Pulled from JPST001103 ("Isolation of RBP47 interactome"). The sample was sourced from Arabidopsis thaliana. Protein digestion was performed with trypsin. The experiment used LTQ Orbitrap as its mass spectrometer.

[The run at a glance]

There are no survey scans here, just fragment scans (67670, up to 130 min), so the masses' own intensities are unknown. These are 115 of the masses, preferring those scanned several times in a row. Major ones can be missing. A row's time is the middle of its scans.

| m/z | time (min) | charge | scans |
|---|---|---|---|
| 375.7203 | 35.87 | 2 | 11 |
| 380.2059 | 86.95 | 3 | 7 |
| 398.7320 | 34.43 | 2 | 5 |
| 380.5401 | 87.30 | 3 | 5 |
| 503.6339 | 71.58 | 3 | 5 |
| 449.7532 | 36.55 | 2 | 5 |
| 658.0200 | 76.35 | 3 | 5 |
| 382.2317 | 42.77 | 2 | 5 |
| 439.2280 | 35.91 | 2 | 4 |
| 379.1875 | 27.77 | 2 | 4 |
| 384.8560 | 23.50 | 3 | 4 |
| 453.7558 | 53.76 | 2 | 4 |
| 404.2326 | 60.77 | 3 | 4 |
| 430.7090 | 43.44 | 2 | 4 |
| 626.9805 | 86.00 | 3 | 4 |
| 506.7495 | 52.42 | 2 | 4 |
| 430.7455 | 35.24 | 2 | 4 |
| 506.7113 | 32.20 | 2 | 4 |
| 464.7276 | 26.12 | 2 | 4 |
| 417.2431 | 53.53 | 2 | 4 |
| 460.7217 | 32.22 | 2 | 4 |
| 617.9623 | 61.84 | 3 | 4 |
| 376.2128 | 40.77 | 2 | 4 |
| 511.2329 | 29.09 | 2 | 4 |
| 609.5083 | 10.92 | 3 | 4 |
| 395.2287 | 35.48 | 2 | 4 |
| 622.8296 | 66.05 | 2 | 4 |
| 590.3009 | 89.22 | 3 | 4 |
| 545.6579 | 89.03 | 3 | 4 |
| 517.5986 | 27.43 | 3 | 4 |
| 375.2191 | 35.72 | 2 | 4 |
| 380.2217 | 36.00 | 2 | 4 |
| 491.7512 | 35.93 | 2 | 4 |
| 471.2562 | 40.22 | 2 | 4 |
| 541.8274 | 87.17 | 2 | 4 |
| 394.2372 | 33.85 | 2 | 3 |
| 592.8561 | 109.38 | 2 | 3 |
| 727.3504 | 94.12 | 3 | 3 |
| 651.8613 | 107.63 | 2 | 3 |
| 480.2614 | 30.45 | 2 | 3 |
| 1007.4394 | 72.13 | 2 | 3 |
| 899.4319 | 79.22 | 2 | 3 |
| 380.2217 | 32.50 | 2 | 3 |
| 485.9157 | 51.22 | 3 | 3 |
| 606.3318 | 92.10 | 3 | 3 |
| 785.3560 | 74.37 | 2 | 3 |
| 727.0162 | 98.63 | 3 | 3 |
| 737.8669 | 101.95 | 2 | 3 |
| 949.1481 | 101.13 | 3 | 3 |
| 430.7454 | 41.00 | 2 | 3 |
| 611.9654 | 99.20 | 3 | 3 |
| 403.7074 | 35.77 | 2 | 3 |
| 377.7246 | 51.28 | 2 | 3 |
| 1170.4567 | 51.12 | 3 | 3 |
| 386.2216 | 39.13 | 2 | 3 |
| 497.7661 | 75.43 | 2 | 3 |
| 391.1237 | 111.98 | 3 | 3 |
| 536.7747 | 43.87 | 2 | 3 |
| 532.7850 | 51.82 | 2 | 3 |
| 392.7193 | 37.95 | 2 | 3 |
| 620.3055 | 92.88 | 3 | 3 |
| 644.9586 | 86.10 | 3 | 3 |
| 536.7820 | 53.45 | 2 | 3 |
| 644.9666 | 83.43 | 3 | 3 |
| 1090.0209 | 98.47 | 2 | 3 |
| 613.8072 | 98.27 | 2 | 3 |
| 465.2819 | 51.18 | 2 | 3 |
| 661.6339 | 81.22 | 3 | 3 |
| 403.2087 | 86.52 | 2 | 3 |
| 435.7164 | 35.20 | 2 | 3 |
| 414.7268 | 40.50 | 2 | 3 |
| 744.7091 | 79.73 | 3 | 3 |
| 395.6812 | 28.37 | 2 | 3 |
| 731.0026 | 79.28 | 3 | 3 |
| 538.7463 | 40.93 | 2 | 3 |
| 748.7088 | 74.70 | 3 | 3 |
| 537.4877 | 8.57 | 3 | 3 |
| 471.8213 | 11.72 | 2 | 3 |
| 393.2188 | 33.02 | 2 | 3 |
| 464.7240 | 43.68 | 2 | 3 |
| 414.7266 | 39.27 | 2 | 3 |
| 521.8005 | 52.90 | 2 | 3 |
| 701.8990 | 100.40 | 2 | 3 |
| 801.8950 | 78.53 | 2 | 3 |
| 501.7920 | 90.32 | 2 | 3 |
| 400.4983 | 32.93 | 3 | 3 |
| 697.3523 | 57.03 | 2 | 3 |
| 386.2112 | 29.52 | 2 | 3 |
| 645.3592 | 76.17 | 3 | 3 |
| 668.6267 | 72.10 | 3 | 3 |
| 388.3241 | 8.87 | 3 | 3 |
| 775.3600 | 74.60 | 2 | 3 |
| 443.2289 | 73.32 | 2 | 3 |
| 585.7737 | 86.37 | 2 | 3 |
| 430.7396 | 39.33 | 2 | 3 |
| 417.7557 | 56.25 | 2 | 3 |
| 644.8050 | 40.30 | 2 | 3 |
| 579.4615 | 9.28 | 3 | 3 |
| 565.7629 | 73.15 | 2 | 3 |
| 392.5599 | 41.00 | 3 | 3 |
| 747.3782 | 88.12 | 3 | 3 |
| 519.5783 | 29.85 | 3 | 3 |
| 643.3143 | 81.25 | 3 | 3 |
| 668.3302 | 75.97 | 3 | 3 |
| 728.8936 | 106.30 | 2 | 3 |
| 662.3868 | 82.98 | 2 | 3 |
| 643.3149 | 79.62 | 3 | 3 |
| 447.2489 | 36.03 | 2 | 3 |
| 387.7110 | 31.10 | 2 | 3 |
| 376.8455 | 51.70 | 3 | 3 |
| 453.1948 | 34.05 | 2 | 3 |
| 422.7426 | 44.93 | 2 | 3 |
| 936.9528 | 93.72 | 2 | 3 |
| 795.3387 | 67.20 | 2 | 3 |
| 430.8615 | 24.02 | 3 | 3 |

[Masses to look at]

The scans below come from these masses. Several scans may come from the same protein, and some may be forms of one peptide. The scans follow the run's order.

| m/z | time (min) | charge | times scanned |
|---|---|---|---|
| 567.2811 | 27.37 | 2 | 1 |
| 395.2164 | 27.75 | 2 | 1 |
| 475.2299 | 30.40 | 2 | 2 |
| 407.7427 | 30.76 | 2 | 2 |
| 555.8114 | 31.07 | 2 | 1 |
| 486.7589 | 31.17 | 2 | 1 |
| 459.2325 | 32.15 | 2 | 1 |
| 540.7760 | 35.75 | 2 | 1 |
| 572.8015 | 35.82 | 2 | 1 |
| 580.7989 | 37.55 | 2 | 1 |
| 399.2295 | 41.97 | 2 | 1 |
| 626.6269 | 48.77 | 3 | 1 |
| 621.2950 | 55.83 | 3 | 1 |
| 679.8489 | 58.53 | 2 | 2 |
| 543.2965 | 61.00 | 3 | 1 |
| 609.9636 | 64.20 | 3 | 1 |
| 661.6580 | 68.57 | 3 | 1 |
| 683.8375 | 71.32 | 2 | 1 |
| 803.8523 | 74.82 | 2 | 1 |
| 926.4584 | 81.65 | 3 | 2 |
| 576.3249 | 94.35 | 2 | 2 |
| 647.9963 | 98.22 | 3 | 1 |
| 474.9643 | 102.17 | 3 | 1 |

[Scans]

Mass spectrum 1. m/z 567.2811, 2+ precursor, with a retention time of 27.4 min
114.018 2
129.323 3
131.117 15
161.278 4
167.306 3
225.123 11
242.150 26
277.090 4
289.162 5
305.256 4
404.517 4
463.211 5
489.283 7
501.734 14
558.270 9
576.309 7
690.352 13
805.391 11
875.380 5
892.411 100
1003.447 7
What each peak is:
| m/z | ion |
|---|---|
| 289.16 | y2 +NR |
| 576.31 | y5 +STV |
| 690.35 | y6 +N |
| 892.41 | y8 +SD |
| 242.15 | b2 +LQ |
| 875.38 | y8-NH3 |
| 1003.45 | y9-NH3 |
| 501.73 | y9-H2O^2 |
| 225.12 | b2-NH3 |
| 558.27 | parent-H2O^2 |
Likeliest peptide: LQSDNSTVNR
Assignment confidence: 99%

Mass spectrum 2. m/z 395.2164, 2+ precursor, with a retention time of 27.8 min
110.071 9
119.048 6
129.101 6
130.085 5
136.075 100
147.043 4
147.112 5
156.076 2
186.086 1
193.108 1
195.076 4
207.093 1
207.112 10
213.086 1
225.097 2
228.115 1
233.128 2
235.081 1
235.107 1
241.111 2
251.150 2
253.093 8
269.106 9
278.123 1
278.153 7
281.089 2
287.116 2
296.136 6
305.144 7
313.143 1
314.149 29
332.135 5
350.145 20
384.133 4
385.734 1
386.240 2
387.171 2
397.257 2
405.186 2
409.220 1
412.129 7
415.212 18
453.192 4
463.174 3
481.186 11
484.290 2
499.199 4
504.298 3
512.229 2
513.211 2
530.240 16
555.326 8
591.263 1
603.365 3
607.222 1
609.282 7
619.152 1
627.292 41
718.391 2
What each peak is:
| m/z | ion |
|---|---|
| 147.11 | y1 +K |
| 397.26 | y3 +HL |
| 484.29 | y4 +S |
| 555.33 | y5 +A |
| 718.39 | y6 +Y |
| 235.11 | b2 +AY |
| 530.24 | b5 +ASH |
| 129.10 | y1-H2O |
| 130.09 | y1-NH3 |
| 512.23 | b5-H2O |
| 207.11 | a2 |
| 278.15 | a3 |
| 225.10 | internal SH |
| 251.15 | internal HL |
| 278.12 | internal ASH-H2O |
| 296.14 | internal ASH |
| 409.22 | internal ASHL |
| 110.07 | Imm-H |
| 136.08 | Imm-Y |
Likeliest peptide: AYASHLK
Assignment confidence: 99%

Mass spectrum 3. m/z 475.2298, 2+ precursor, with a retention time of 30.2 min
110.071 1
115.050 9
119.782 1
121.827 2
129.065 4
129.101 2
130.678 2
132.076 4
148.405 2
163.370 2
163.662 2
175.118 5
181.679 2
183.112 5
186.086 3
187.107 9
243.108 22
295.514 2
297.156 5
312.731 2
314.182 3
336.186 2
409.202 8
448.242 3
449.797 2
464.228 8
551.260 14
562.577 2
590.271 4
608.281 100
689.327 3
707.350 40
What each peak is:
| m/z | ion |
|---|---|
| 175.12 | y1 +R |
| 464.23 | y4 +ASM |
| 551.26 | y5 +S |
| 608.28 | y6 +G |
| 707.35 | y7 +V |
| 115.05 | b2 +GG |
| 243.11 | b3 +Q |
| 590.27 | y6-H2O |
| 409.20 | y8-H2O^2 |
| 186.09 | internal GQ |
Likeliest peptide: GGQVGSASMR
Assignment confidence: 99%

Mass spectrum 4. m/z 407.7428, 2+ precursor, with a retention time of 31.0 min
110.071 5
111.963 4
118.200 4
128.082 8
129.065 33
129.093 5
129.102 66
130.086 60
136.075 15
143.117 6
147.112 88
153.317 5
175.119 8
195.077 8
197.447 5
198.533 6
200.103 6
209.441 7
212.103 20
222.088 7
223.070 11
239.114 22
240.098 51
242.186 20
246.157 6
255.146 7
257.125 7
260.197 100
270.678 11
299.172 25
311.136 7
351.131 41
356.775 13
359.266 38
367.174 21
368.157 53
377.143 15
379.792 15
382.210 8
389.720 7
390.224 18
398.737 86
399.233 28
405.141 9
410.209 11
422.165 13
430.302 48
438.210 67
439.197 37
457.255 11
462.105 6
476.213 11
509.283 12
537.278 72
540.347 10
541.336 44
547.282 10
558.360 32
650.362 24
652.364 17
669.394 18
What each peak is:
| m/z | ion |
|---|---|
| 147.11 | y1 +K |
| 260.20 | y2 +L |
| 359.27 | y3 +V |
| 430.30 | y4 +A |
| 558.36 | y5 +Q |
| 257.13 | b2 +QQ |
| 129.10 | y1-H2O |
| 130.09 | y1-NH3 |
| 242.19 | y2-H2O |
| 541.34 | y5-NH3 |
| 669.39 | y6-NH3 |
| 239.11 | b2-H2O |
| 240.10 | b2-NH3 |
| 367.17 | b3-H2O |
| 368.16 | b3-NH3 |
| 438.21 | b4-H2O |
| 439.20 | b4-NH3 |
| 537.28 | b5-H2O |
| 650.36 | b6-H2O |
| 398.74 | parent-H2O^2 |
| 399.23 | parent-NH3^2 |
| 200.10 | internal QA |
| 299.17 | internal QAV |
Likeliest peptide: QQQAVLK
Assignment confidence: 99%

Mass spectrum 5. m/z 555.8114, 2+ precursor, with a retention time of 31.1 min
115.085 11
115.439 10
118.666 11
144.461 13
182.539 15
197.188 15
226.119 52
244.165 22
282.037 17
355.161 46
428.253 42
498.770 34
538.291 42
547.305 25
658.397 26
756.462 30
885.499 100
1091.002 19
What each peak is:
| m/z | ion |
|---|---|
| 244.17 | y2 +PK |
| 428.25 | y4 +PS |
| 756.46 | y7 +VTK |
| 885.50 | y8 +E |
| 226.12 | b2 +PQ |
| 355.16 | b3 +E |
| 498.77 | y9-NH3^2 |
Likeliest peptide: PQEVTKPSPK
Assignment confidence: 80%

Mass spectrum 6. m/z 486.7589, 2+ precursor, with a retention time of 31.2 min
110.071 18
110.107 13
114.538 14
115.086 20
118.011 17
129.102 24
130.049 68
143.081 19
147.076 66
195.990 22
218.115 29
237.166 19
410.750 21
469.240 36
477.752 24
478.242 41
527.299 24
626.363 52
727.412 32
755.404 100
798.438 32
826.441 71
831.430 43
What each peak is:
| m/z | ion |
|---|---|
| 147.08 | y1 +Q |
| 218.12 | y2 +A |
| 527.30 | b4 |
| 626.36 | b5 +V |
| 755.40 | b6 +E |
| 826.44 | b7 +A |
| 130.05 | y1-NH3 |
| 727.41 | a6 |
| 477.75 | parent-H2O^2 |
| 478.24 | parent-NH3^2 |
Likeliest peptide: LRQEVEAQ
Assignment confidence: 98%

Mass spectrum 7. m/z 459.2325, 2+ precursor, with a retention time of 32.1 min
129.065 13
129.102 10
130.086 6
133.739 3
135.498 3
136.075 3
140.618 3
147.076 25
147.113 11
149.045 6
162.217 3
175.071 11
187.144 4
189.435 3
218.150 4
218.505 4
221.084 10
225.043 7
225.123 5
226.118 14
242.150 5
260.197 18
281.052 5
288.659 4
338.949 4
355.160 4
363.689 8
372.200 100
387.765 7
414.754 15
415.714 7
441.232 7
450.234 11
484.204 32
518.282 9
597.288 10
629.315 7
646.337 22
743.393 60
What each peak is:
| m/z | ion |
|---|---|
| 147.11 | y1 +K |
| 260.20 | y2 +I |
| 518.28 | y4 +EE |
| 646.34 | y5 +Q |
| 743.39 | y6 +P |
| 372.20 | y6^2 |
| 415.71 | y7^2 +S |
| 175.07 | b2 +SS |
| 129.10 | y1-H2O |
| 130.09 | y1-NH3 |
| 629.32 | y5-NH3 |
| 363.69 | y6-NH3^2 |
| 147.08 | a2 |
| 226.12 | internal PQ |
| 355.16 | internal PQE |
| 484.20 | internal PQEE |
| 597.29 | internal PQEEI |
Likeliest peptide: SSPQEEIK
Assignment confidence: 99%

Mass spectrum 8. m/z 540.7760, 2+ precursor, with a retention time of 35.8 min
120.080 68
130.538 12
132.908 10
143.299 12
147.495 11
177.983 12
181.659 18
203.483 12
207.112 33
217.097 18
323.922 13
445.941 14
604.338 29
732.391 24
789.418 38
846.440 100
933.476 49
What each peak is:
| m/z | ion |
|---|---|
| 604.34 | y5 |
| 732.39 | y7 +GA |
| 789.42 | y8 +G |
| 846.44 | y9 +G |
| 933.48 | y10 +S |
| 217.10 | b2-H2O |
| 207.11 | a2 |
| 120.08 | Imm-F |
Likeliest peptide: FSGGGATTVQR
Assignment confidence: 99%

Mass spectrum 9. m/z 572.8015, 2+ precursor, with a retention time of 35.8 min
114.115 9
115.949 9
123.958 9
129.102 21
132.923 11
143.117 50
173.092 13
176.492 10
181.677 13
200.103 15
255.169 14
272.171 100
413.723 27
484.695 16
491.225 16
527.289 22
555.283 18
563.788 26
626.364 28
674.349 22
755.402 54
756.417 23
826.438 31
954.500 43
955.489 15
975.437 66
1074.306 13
Relative to scan 6, the neutral mass is about 172.09 Da heavier. Recurring here: that scan's b4, b5, b6 and b7.
What each peak is:
| m/z | ion |
|---|---|
| 527.29 | b4 |
| 626.36 | b5 +V |
| 755.40 | b6 +E |
| 826.44 | b7 +A |
| 413.72 | b7^2 |
| 954.50 | b8 +Q |
| 173.09 | y2-H2O |
| 563.79 | parent-H2O^2 |
Likeliest peptide: LRQEVEAQAT
Assignment confidence: 99%

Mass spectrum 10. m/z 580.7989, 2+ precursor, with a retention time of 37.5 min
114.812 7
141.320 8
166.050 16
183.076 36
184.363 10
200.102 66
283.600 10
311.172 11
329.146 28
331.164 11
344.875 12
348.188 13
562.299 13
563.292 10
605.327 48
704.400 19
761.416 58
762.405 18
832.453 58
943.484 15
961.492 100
What each peak is:
| m/z | ion |
|---|---|
| 348.19 | y3 +NSK |
| 605.33 | y6 +SGL |
| 704.40 | y7 +V |
| 761.42 | y8 +G |
| 832.45 | y9 +A |
| 961.49 | y10 +E |
| 200.10 | b2 +AQ |
| 329.15 | b3 +E |
| 331.16 | y3-NH3 |
| 943.48 | y10-H2O |
| 183.08 | b2-NH3 |
Likeliest peptide: AQEAGVSGLNSK
Assignment confidence: 99%

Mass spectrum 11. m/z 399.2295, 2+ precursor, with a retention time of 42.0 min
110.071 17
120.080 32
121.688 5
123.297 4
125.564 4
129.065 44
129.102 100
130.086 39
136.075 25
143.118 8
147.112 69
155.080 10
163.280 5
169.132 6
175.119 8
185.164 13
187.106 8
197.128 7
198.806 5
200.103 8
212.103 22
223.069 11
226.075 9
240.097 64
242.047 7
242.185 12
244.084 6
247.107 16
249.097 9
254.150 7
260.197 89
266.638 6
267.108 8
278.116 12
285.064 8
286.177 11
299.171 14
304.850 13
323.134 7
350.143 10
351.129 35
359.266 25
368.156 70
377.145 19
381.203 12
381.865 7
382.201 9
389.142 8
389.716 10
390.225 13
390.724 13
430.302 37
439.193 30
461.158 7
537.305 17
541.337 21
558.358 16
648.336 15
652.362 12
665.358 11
Relative to scan 4, the neutral mass is about 17.03 Da lighter. The peaks in common include scan 4's y1, y2, y3, y4 and y5. Shifted by that mass: scan 4's b2 to 240.10.
What each peak is:
| m/z | ion |
|---|---|
| 147.11 | y1 +K |
| 260.20 | y2 +L |
| 359.27 | y3 +V |
| 430.30 | y4 +A |
| 558.36 | y5 +Q |
| 240.10 | b2 +[-17.0265]-QQ |
| 368.16 | b3 +Q |
| 439.19 | b4 +A |
| 129.10 | y1-H2O |
| 130.09 | y1-NH3 |
| 242.19 | y2-H2O |
| 541.34 | y5-NH3 |
| 223.07 | b2-NH3 |
| 350.14 | b3-H2O |
| 351.13 | b3-NH3 |
| 212.10 | a2 |
| 390.23 | parent-H2O^2 |
| 200.10 | internal QA |
| 299.17 | internal QAV |
Likeliest peptide: [-17.0265]-QQQAVLK
Assignment confidence: 99%

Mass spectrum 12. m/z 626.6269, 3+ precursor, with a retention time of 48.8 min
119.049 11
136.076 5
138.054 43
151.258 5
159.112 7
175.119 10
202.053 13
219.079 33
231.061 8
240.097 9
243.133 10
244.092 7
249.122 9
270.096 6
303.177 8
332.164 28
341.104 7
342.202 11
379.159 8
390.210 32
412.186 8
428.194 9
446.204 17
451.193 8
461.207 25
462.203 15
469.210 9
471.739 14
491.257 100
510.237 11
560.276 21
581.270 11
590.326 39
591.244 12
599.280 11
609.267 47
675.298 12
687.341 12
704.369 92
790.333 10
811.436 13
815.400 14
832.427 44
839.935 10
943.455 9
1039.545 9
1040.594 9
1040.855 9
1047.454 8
What each peak is:
| m/z | ion |
|---|---|
| 175.12 | y1 +R |
| 303.18 | y2 +Q |
| 390.21 | y3 +S |
| 491.26 | y4 +T |
| 590.33 | y5 +V |
| 704.37 | y6 +N |
| 832.43 | y7 +Q |
| 219.08 | b2 +AM[+15.9949] |
| 332.16 | b3 +L |
| 461.21 | b4 +E |
| 560.28 | b5 +V |
| 675.30 | b6 +D |
| 790.33 | b7 +D |
| 687.34 | y6-NH3 |
| 815.40 | y7-NH3 |
| 943.46 | y8-NH3 |
| 471.74 | y8-H2O^2 |
| 231.06 | internal DD |
| 243.13 | internal LE |
| 244.09 | internal DQ |
| 342.20 | internal LEV |
Likeliest peptide: AM[+15.9949]LEVDDQQQNVTSQR
Assignment confidence: 99%

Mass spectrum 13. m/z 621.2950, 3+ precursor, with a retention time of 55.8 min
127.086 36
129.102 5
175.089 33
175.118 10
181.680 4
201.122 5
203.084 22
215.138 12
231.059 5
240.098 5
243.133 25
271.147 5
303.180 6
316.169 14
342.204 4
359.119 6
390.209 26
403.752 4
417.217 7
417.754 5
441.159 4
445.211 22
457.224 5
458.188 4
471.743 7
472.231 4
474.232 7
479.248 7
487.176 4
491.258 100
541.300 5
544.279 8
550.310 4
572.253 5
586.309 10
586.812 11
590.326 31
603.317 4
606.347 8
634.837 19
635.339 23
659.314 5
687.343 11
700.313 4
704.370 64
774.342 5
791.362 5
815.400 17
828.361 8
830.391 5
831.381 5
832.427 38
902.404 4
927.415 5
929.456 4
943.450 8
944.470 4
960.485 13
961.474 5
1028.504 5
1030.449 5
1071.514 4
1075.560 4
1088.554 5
Relative to scan 12, this peptide measures about 16.00 Da lighter. Recurring here: that scan's y1, y2, y3, y4, y5, y6 and y7. Moved by the same mass: scan 12's b2 to 203.08, b3 to 316.17, b4 to 445.21, b5 to 544.28, b6 to 659.31.
What each peak is:
| m/z | ion |
|---|---|
| 175.12 | y1 +R |
| 303.18 | y2 +Q |
| 390.21 | y3 +S |
| 491.26 | y4 +T |
| 590.33 | y5 +V |
| 704.37 | y6 +N |
| 832.43 | y7 +Q |
| 960.49 | y8 +Q |
| 1088.55 | y9 +Q |
| 830.39 | y14^2 |
| 203.08 | b2 +AM |
| 316.17 | b3 +L |
| 445.21 | b4 +E |
| 544.28 | b5 +V |
| 659.31 | b6 +D |
| 774.34 | b7 +D |
| 1030.45 | b9 +QQ |
| 474.23 | y4-NH3 |
| 687.34 | y6-NH3 |
| 815.40 | y7-NH3 |
| 943.45 | y8-NH3 |
| 471.74 | y8-H2O^2 |
| 472.23 | y8-NH3^2 |
| 1071.51 | y9-NH3 |
| 175.09 | a2 |
| 417.22 | a4 |
| 201.12 | internal VT |
| 215.14 | internal LE-CO |
| 231.06 | internal DD |
| 243.13 | internal LE |
| 342.20 | internal LEV |
| 359.12 | internal DDQ |
| 458.19 | internal VDDQ |
| 487.18 | internal DDQQ |
Likeliest peptide: AMLEVDDQQQNVTSQR
Assignment confidence: 99%

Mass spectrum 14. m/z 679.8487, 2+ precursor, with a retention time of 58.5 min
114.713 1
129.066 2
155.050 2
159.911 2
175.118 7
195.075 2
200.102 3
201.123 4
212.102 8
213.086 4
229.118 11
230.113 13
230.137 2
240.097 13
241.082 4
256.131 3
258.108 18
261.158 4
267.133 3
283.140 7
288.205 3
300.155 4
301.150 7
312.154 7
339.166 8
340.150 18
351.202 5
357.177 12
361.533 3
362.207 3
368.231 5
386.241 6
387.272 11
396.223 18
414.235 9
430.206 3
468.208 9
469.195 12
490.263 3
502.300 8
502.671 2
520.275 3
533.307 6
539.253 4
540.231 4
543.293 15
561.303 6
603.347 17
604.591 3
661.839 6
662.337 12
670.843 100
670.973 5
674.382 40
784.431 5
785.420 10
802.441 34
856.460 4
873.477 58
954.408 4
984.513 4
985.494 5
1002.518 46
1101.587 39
What each peak is:
| m/z | ion |
|---|---|
| 175.12 | y1 +R |
| 288.21 | y2 +L |
| 387.27 | y3 +V |
| 502.30 | y4 +D |
| 603.35 | y5 +T |
| 674.38 | y6 +A |
| 802.44 | y7 +Q |
| 873.48 | y8 +A |
| 1002.52 | y9 +E |
| 1101.59 | y10 +V |
| 258.11 | b2 +QE |
| 357.18 | b3 +V |
| 784.43 | y7-H2O |
| 785.42 | y7-NH3 |
| 984.51 | y9-H2O |
| 985.49 | y9-NH3 |
| 240.10 | b2-H2O |
| 241.08 | b2-NH3 |
| 339.17 | b3-H2O |
| 340.15 | b3-NH3 |
| 468.21 | b4-H2O |
| 469.20 | b4-NH3 |
| 540.23 | b5-NH3 |
| 954.41 | b9-H2O |
| 230.11 | a2 |
| 670.84 | parent-H2O^2 |
| 200.10 | internal AQ |
| 201.12 | internal EV-CO |
| 229.12 | internal EV |
| 283.14 | internal QAT-H2O |
| 300.16 | internal VEA |
| 301.15 | internal QAT |
Likeliest peptide: QEVEAQATDVLR
Assignment confidence: 99%

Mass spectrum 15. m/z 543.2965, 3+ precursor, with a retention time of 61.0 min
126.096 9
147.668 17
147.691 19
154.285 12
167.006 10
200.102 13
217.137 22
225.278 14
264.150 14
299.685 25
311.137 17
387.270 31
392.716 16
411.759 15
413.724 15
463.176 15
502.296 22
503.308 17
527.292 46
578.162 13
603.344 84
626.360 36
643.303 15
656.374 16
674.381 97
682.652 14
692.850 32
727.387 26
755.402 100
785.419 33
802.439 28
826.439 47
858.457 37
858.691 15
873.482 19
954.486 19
Compared with scan 14, this peptide measures about 269.18 Da heavier. Shared peaks include scan 14's y3, y4, y5, y6, y7 and y8. Moved by the same mass: that scan's b2 to 527.29 (b4 here), b3 to 626.36 (b5 here).
What each peak is:
| m/z | ion |
|---|---|
| 387.27 | y3 +VLR |
| 502.30 | y4 +D |
| 603.34 | y5 +T |
| 674.38 | y6 +A |
| 802.44 | y7 +Q |
| 873.48 | y8 +A |
| 527.29 | b4 |
| 264.15 | b4^2 |
| 626.36 | b5 +V |
| 755.40 | b6 +E |
| 826.44 | b7 +A |
| 413.72 | b7^2 |
| 727.39 | b13^2 |
| 656.37 | y6-H2O |
| 785.42 | y7-NH3 |
| 392.72 | y7-H2O^2 |
| 200.10 | internal AQ |
Likeliest peptide: LRQEVEAQATDVLR
Assignment confidence: 99%

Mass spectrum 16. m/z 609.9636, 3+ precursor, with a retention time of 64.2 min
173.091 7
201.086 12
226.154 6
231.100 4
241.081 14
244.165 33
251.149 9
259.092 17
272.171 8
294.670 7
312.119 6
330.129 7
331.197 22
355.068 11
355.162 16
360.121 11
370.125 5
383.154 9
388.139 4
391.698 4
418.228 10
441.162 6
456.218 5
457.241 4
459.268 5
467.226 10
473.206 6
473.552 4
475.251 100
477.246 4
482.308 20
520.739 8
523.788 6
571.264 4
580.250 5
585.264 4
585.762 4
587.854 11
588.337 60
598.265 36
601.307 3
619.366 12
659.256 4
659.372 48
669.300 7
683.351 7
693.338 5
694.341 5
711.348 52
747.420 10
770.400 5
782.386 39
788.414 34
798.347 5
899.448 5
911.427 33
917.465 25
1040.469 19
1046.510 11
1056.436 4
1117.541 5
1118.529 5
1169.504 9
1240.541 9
What each peak is:
| m/z | ion |
|---|---|
| 244.17 | y2 +PK |
| 331.20 | y3 +S |
| 418.23 | y4 +S |
| 475.25 | y5 +G |
| 588.34 | y6 +I |
| 294.67 | y6^2 |
| 659.37 | y7 +A |
| 788.41 | y8 +E |
| 917.47 | y9 +E |
| 1046.51 | y10 +E |
| 1117.54 | y11 +A |
| 251.15 | b2 +LH |
| 467.23 | b4 +SE |
| 598.27 | b5 +M |
| 711.35 | b6 +I |
| 782.39 | b7 +A |
| 391.70 | b7^2 |
| 911.43 | b8 +E |
| 456.22 | b8^2 |
| 1040.47 | b9 +E |
| 520.74 | b9^2 |
| 1169.50 | b10 +E |
| 585.26 | b10^2 |
| 1240.54 | b11 +A |
| 226.15 | y2-H2O |
| 457.24 | y5-H2O |
| 770.40 | y8-H2O |
| 899.45 | y9-H2O |
| 580.25 | b5-H2O |
| 693.34 | b6-H2O |
| 683.35 | a6 |
| 173.09 | internal AE-CO |
| 201.09 | internal AE |
| 231.10 | internal EE-CO |
| 241.08 | internal EE-H2O |
| 259.09 | internal EE |
| 312.12 | internal AEE-H2O |
| 330.13 | internal AEE |
| 585.76 | b10^2 M+1 |
Likeliest peptide: LHSEMIAEEEAIGSSPK
Assignment confidence: 99%

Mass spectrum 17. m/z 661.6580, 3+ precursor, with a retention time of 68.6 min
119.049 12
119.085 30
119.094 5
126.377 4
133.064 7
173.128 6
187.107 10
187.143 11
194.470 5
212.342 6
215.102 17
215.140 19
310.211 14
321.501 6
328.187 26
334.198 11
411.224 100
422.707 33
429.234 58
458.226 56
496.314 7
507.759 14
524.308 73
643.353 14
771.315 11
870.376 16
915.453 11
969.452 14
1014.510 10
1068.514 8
What each peak is:
| m/z | ion |
|---|---|
| 771.32 | y6 |
| 870.38 | y7 +V |
| 969.45 | y8 +V |
| 1068.51 | y9 +V |
| 422.71 | b8^2 |
| 458.23 | b9^2 +A |
| 1014.51 | b10 +V |
| 507.76 | b10^2 |
Likeliest peptide: HLGHVNADAVVVDEEELH
Assignment confidence: 90%

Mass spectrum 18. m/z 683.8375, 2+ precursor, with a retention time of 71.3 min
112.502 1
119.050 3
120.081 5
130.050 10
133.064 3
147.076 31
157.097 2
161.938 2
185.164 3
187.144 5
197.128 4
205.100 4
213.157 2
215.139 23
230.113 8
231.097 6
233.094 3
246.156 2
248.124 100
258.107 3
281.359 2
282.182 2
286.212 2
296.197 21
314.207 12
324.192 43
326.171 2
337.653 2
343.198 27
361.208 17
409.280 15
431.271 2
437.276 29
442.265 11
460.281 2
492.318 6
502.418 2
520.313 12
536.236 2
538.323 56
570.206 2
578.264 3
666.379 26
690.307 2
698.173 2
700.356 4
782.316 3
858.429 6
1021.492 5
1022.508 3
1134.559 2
What each peak is:
| m/z | ion |
|---|---|
| 246.16 | y2 +AR |
| 700.36 | y6 |
| 858.43 | y8 +SA |
| 1021.49 | y9 +Y |
| 1134.56 | y10 +I |
| 233.09 | b2 +TM |
| 578.26 | b5-H2O |
| 205.10 | a2 |
Likeliest peptide: TMIYSAPLEDAR
Assignment confidence: 90%

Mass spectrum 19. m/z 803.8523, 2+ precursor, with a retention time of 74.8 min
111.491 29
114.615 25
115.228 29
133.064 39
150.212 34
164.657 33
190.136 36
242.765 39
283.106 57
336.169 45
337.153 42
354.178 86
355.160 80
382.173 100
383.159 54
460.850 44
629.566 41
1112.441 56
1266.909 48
What each peak is: none made
Likeliest peptide: unknown

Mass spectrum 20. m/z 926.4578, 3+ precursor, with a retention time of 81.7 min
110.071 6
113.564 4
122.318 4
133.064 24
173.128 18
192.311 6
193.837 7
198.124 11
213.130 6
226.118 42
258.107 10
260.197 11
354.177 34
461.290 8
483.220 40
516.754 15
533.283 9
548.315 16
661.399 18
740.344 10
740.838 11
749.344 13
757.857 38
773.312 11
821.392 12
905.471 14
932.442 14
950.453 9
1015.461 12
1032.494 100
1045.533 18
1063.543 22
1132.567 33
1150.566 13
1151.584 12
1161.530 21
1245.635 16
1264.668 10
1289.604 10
What each peak is:
| m/z | ion |
|---|---|
| 260.20 | y2 +IK |
| 533.28 | y5 +SGE |
| 821.39 | y8 +SNS |
| 1032.49 | y10 +PN |
| 516.75 | y10^2 |
| 1161.53 | y11 +E |
| 1289.60 | y12 +Q |
| 757.86 | y14^2 +PQ |
| 548.32 | b5 |
| 661.40 | b6 +I |
| 905.47 | b8 +ED |
| 1063.54 | b10 +SA |
| 1150.57 | b11 +S |
| 1015.46 | y10-NH3 |
| 749.34 | y14-NH3^2 |
| 1045.53 | b10-H2O |
| 1132.57 | b11-H2O |
| 1245.64 | b12-H2O |
| 173.13 | a2 |
| 198.12 | internal PQ-CO |
| 226.12 | internal PQ |
| 258.11 | internal QE |
| 354.18 | internal PQQ |
| 461.29 | internal LPLH |
| 483.22 | internal PQQE |
| 110.07 | Imm-H |
Likeliest peptide: SLPLHIEDSASLPQQEPNSNSSGEIK
Assignment confidence: 90%

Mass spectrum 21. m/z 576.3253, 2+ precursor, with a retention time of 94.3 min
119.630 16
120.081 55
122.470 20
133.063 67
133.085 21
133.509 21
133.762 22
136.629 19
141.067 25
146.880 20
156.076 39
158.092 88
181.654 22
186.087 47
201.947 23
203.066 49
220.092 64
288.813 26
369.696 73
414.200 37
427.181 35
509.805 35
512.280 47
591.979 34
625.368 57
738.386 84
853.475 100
What each peak is:
| m/z | ion |
|---|---|
| 156.08 | y1 +H |
| 512.28 | y4 +DKL |
| 625.37 | y5 +L |
| 853.48 | y7 +DI |
| 186.09 | b2 +NA |
| 414.20 | b4 +LD |
| 158.09 | a2 |
Likeliest peptide: NALDILDKLH
Assignment confidence: 99%

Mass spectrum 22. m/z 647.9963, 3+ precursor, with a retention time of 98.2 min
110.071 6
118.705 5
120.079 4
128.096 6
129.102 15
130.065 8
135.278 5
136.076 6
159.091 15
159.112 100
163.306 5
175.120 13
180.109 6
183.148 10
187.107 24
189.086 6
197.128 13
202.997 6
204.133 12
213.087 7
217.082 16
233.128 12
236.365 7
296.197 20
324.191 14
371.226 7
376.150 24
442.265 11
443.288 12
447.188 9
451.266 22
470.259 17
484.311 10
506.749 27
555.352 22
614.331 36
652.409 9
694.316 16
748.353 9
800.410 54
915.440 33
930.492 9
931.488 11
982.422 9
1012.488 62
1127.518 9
What each peak is:
| m/z | ion |
|---|---|
| 175.12 | y1 +R |
| 451.27 | y3 +YI |
| 614.33 | y4 +Y |
| 800.41 | y5 +W |
| 915.44 | y6 +D |
| 1012.49 | y7 +P |
| 506.75 | y7^2 |
| 1127.52 | y8 +D |
| 694.32 | y10^2 +PY |
| 371.23 | b3 +LKE |
| 484.31 | b4 +L |
| 555.35 | b5 +A |
| 652.41 | b6 +P |
| 930.49 | b8 +YD |
| 213.09 | internal DP |
| 376.15 | internal PYD |
| 442.27 | internal KELA |
| 447.19 | internal APYD |
| 136.08 | Imm-Y |
| 159.09 | Imm-W |
Likeliest peptide: LKELAPYDPDWYYIR
Assignment confidence: 99%

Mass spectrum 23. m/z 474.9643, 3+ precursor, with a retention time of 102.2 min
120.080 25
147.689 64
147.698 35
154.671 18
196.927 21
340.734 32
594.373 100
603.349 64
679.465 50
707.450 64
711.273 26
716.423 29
What each peak is:
| m/z | ion |
|---|---|
| 603.35 | y6 |
| 716.42 | y7 +L |
| 594.37 | b5 |
| 707.45 | b6 +I |
| 679.47 | a6 |
Likeliest peptide: LRLPNILTGLQGK
Assignment confidence: 90%

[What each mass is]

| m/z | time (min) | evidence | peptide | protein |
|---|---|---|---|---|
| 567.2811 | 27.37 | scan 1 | LQSDNSTVNR | GLN2 |
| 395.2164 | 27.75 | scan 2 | AYASHLK | RPS19A (or a close relative) |
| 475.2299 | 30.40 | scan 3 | GGQVGSASMR | DRP2B |
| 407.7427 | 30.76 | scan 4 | QQQAVLK | SH3P1 |
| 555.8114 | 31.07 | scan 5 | PQEVTKPSPK (uncertain) | SH3P1, if the peptide is right |
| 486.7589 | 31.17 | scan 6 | LRQEVEAQ | SH3P1 |
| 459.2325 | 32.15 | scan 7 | SSPQEEIK | SH3P1 |
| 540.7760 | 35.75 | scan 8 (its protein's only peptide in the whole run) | FSGGGATTVQR | ZHD9 (rests on one peptide) |
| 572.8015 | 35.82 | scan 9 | LRQEVEAQAT | SH3P1 |
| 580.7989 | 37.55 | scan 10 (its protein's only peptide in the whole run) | AQEAGVSGLNSK | hypothetical protein (A0A178W7B5) (rests on one peptide) |
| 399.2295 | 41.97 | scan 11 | [-17.0265]-QQQAVLK | SH3P1 |
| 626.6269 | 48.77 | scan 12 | AM[+15.9949]LEVDDQQQNVTSQR | SH3P1 |
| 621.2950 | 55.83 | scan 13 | AMLEVDDQQQNVTSQR | SH3P1 |
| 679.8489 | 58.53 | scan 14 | QEVEAQATDVLR | SH3P1 |
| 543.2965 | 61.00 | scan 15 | LRQEVEAQATDVLR | SH3P1 |
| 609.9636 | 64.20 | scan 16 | LHSEMIAEEEAIGSSPK | SH3P1 |
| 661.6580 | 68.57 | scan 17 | HLGHVNADAVVVDEEELH | SH3P1 |
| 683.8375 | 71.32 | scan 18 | TMIYSAPLEDAR | SH3P1 |
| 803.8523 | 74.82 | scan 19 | unassigned | - |
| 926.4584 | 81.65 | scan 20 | SLPLHIEDSASLPQQEPNSNSSGEIK | SH3P1 |
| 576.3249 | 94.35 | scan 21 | NALDILDKLH | SH3P1 |
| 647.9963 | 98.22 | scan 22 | LKELAPYDPDWYYIR | RPS19A (or a close relative) |
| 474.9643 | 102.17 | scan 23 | LRLPNILTGLQGK | DRP2B |

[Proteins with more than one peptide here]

- Scans 2 and 22: 2 peptides of Small ribosomal subunit protein eS19z (RPS19A, Q9SGA6). These scans cover residues 18-24 and 43-57 of its 143 residues. Each could also come from a close relative.
- Scans 3 and 23: 2 peptides of Dynamin-2B (DRP2B, Q9LQ55). These scans cover residues 300-312 and 706-715 of its 920 residues.
- Scans 4, 6, 7, 9, 11, 12, 13, 14, 15, 16, 17, 18, 20 and 21: 12 peptides of SH3 domain-containing protein 1 (SH3P1, Q9C865). These scans cover residues 18-42, 138-149, 158-171, 213-228, 242-292 and 341-348 of its 439 residues. Scan 5 may belong here too.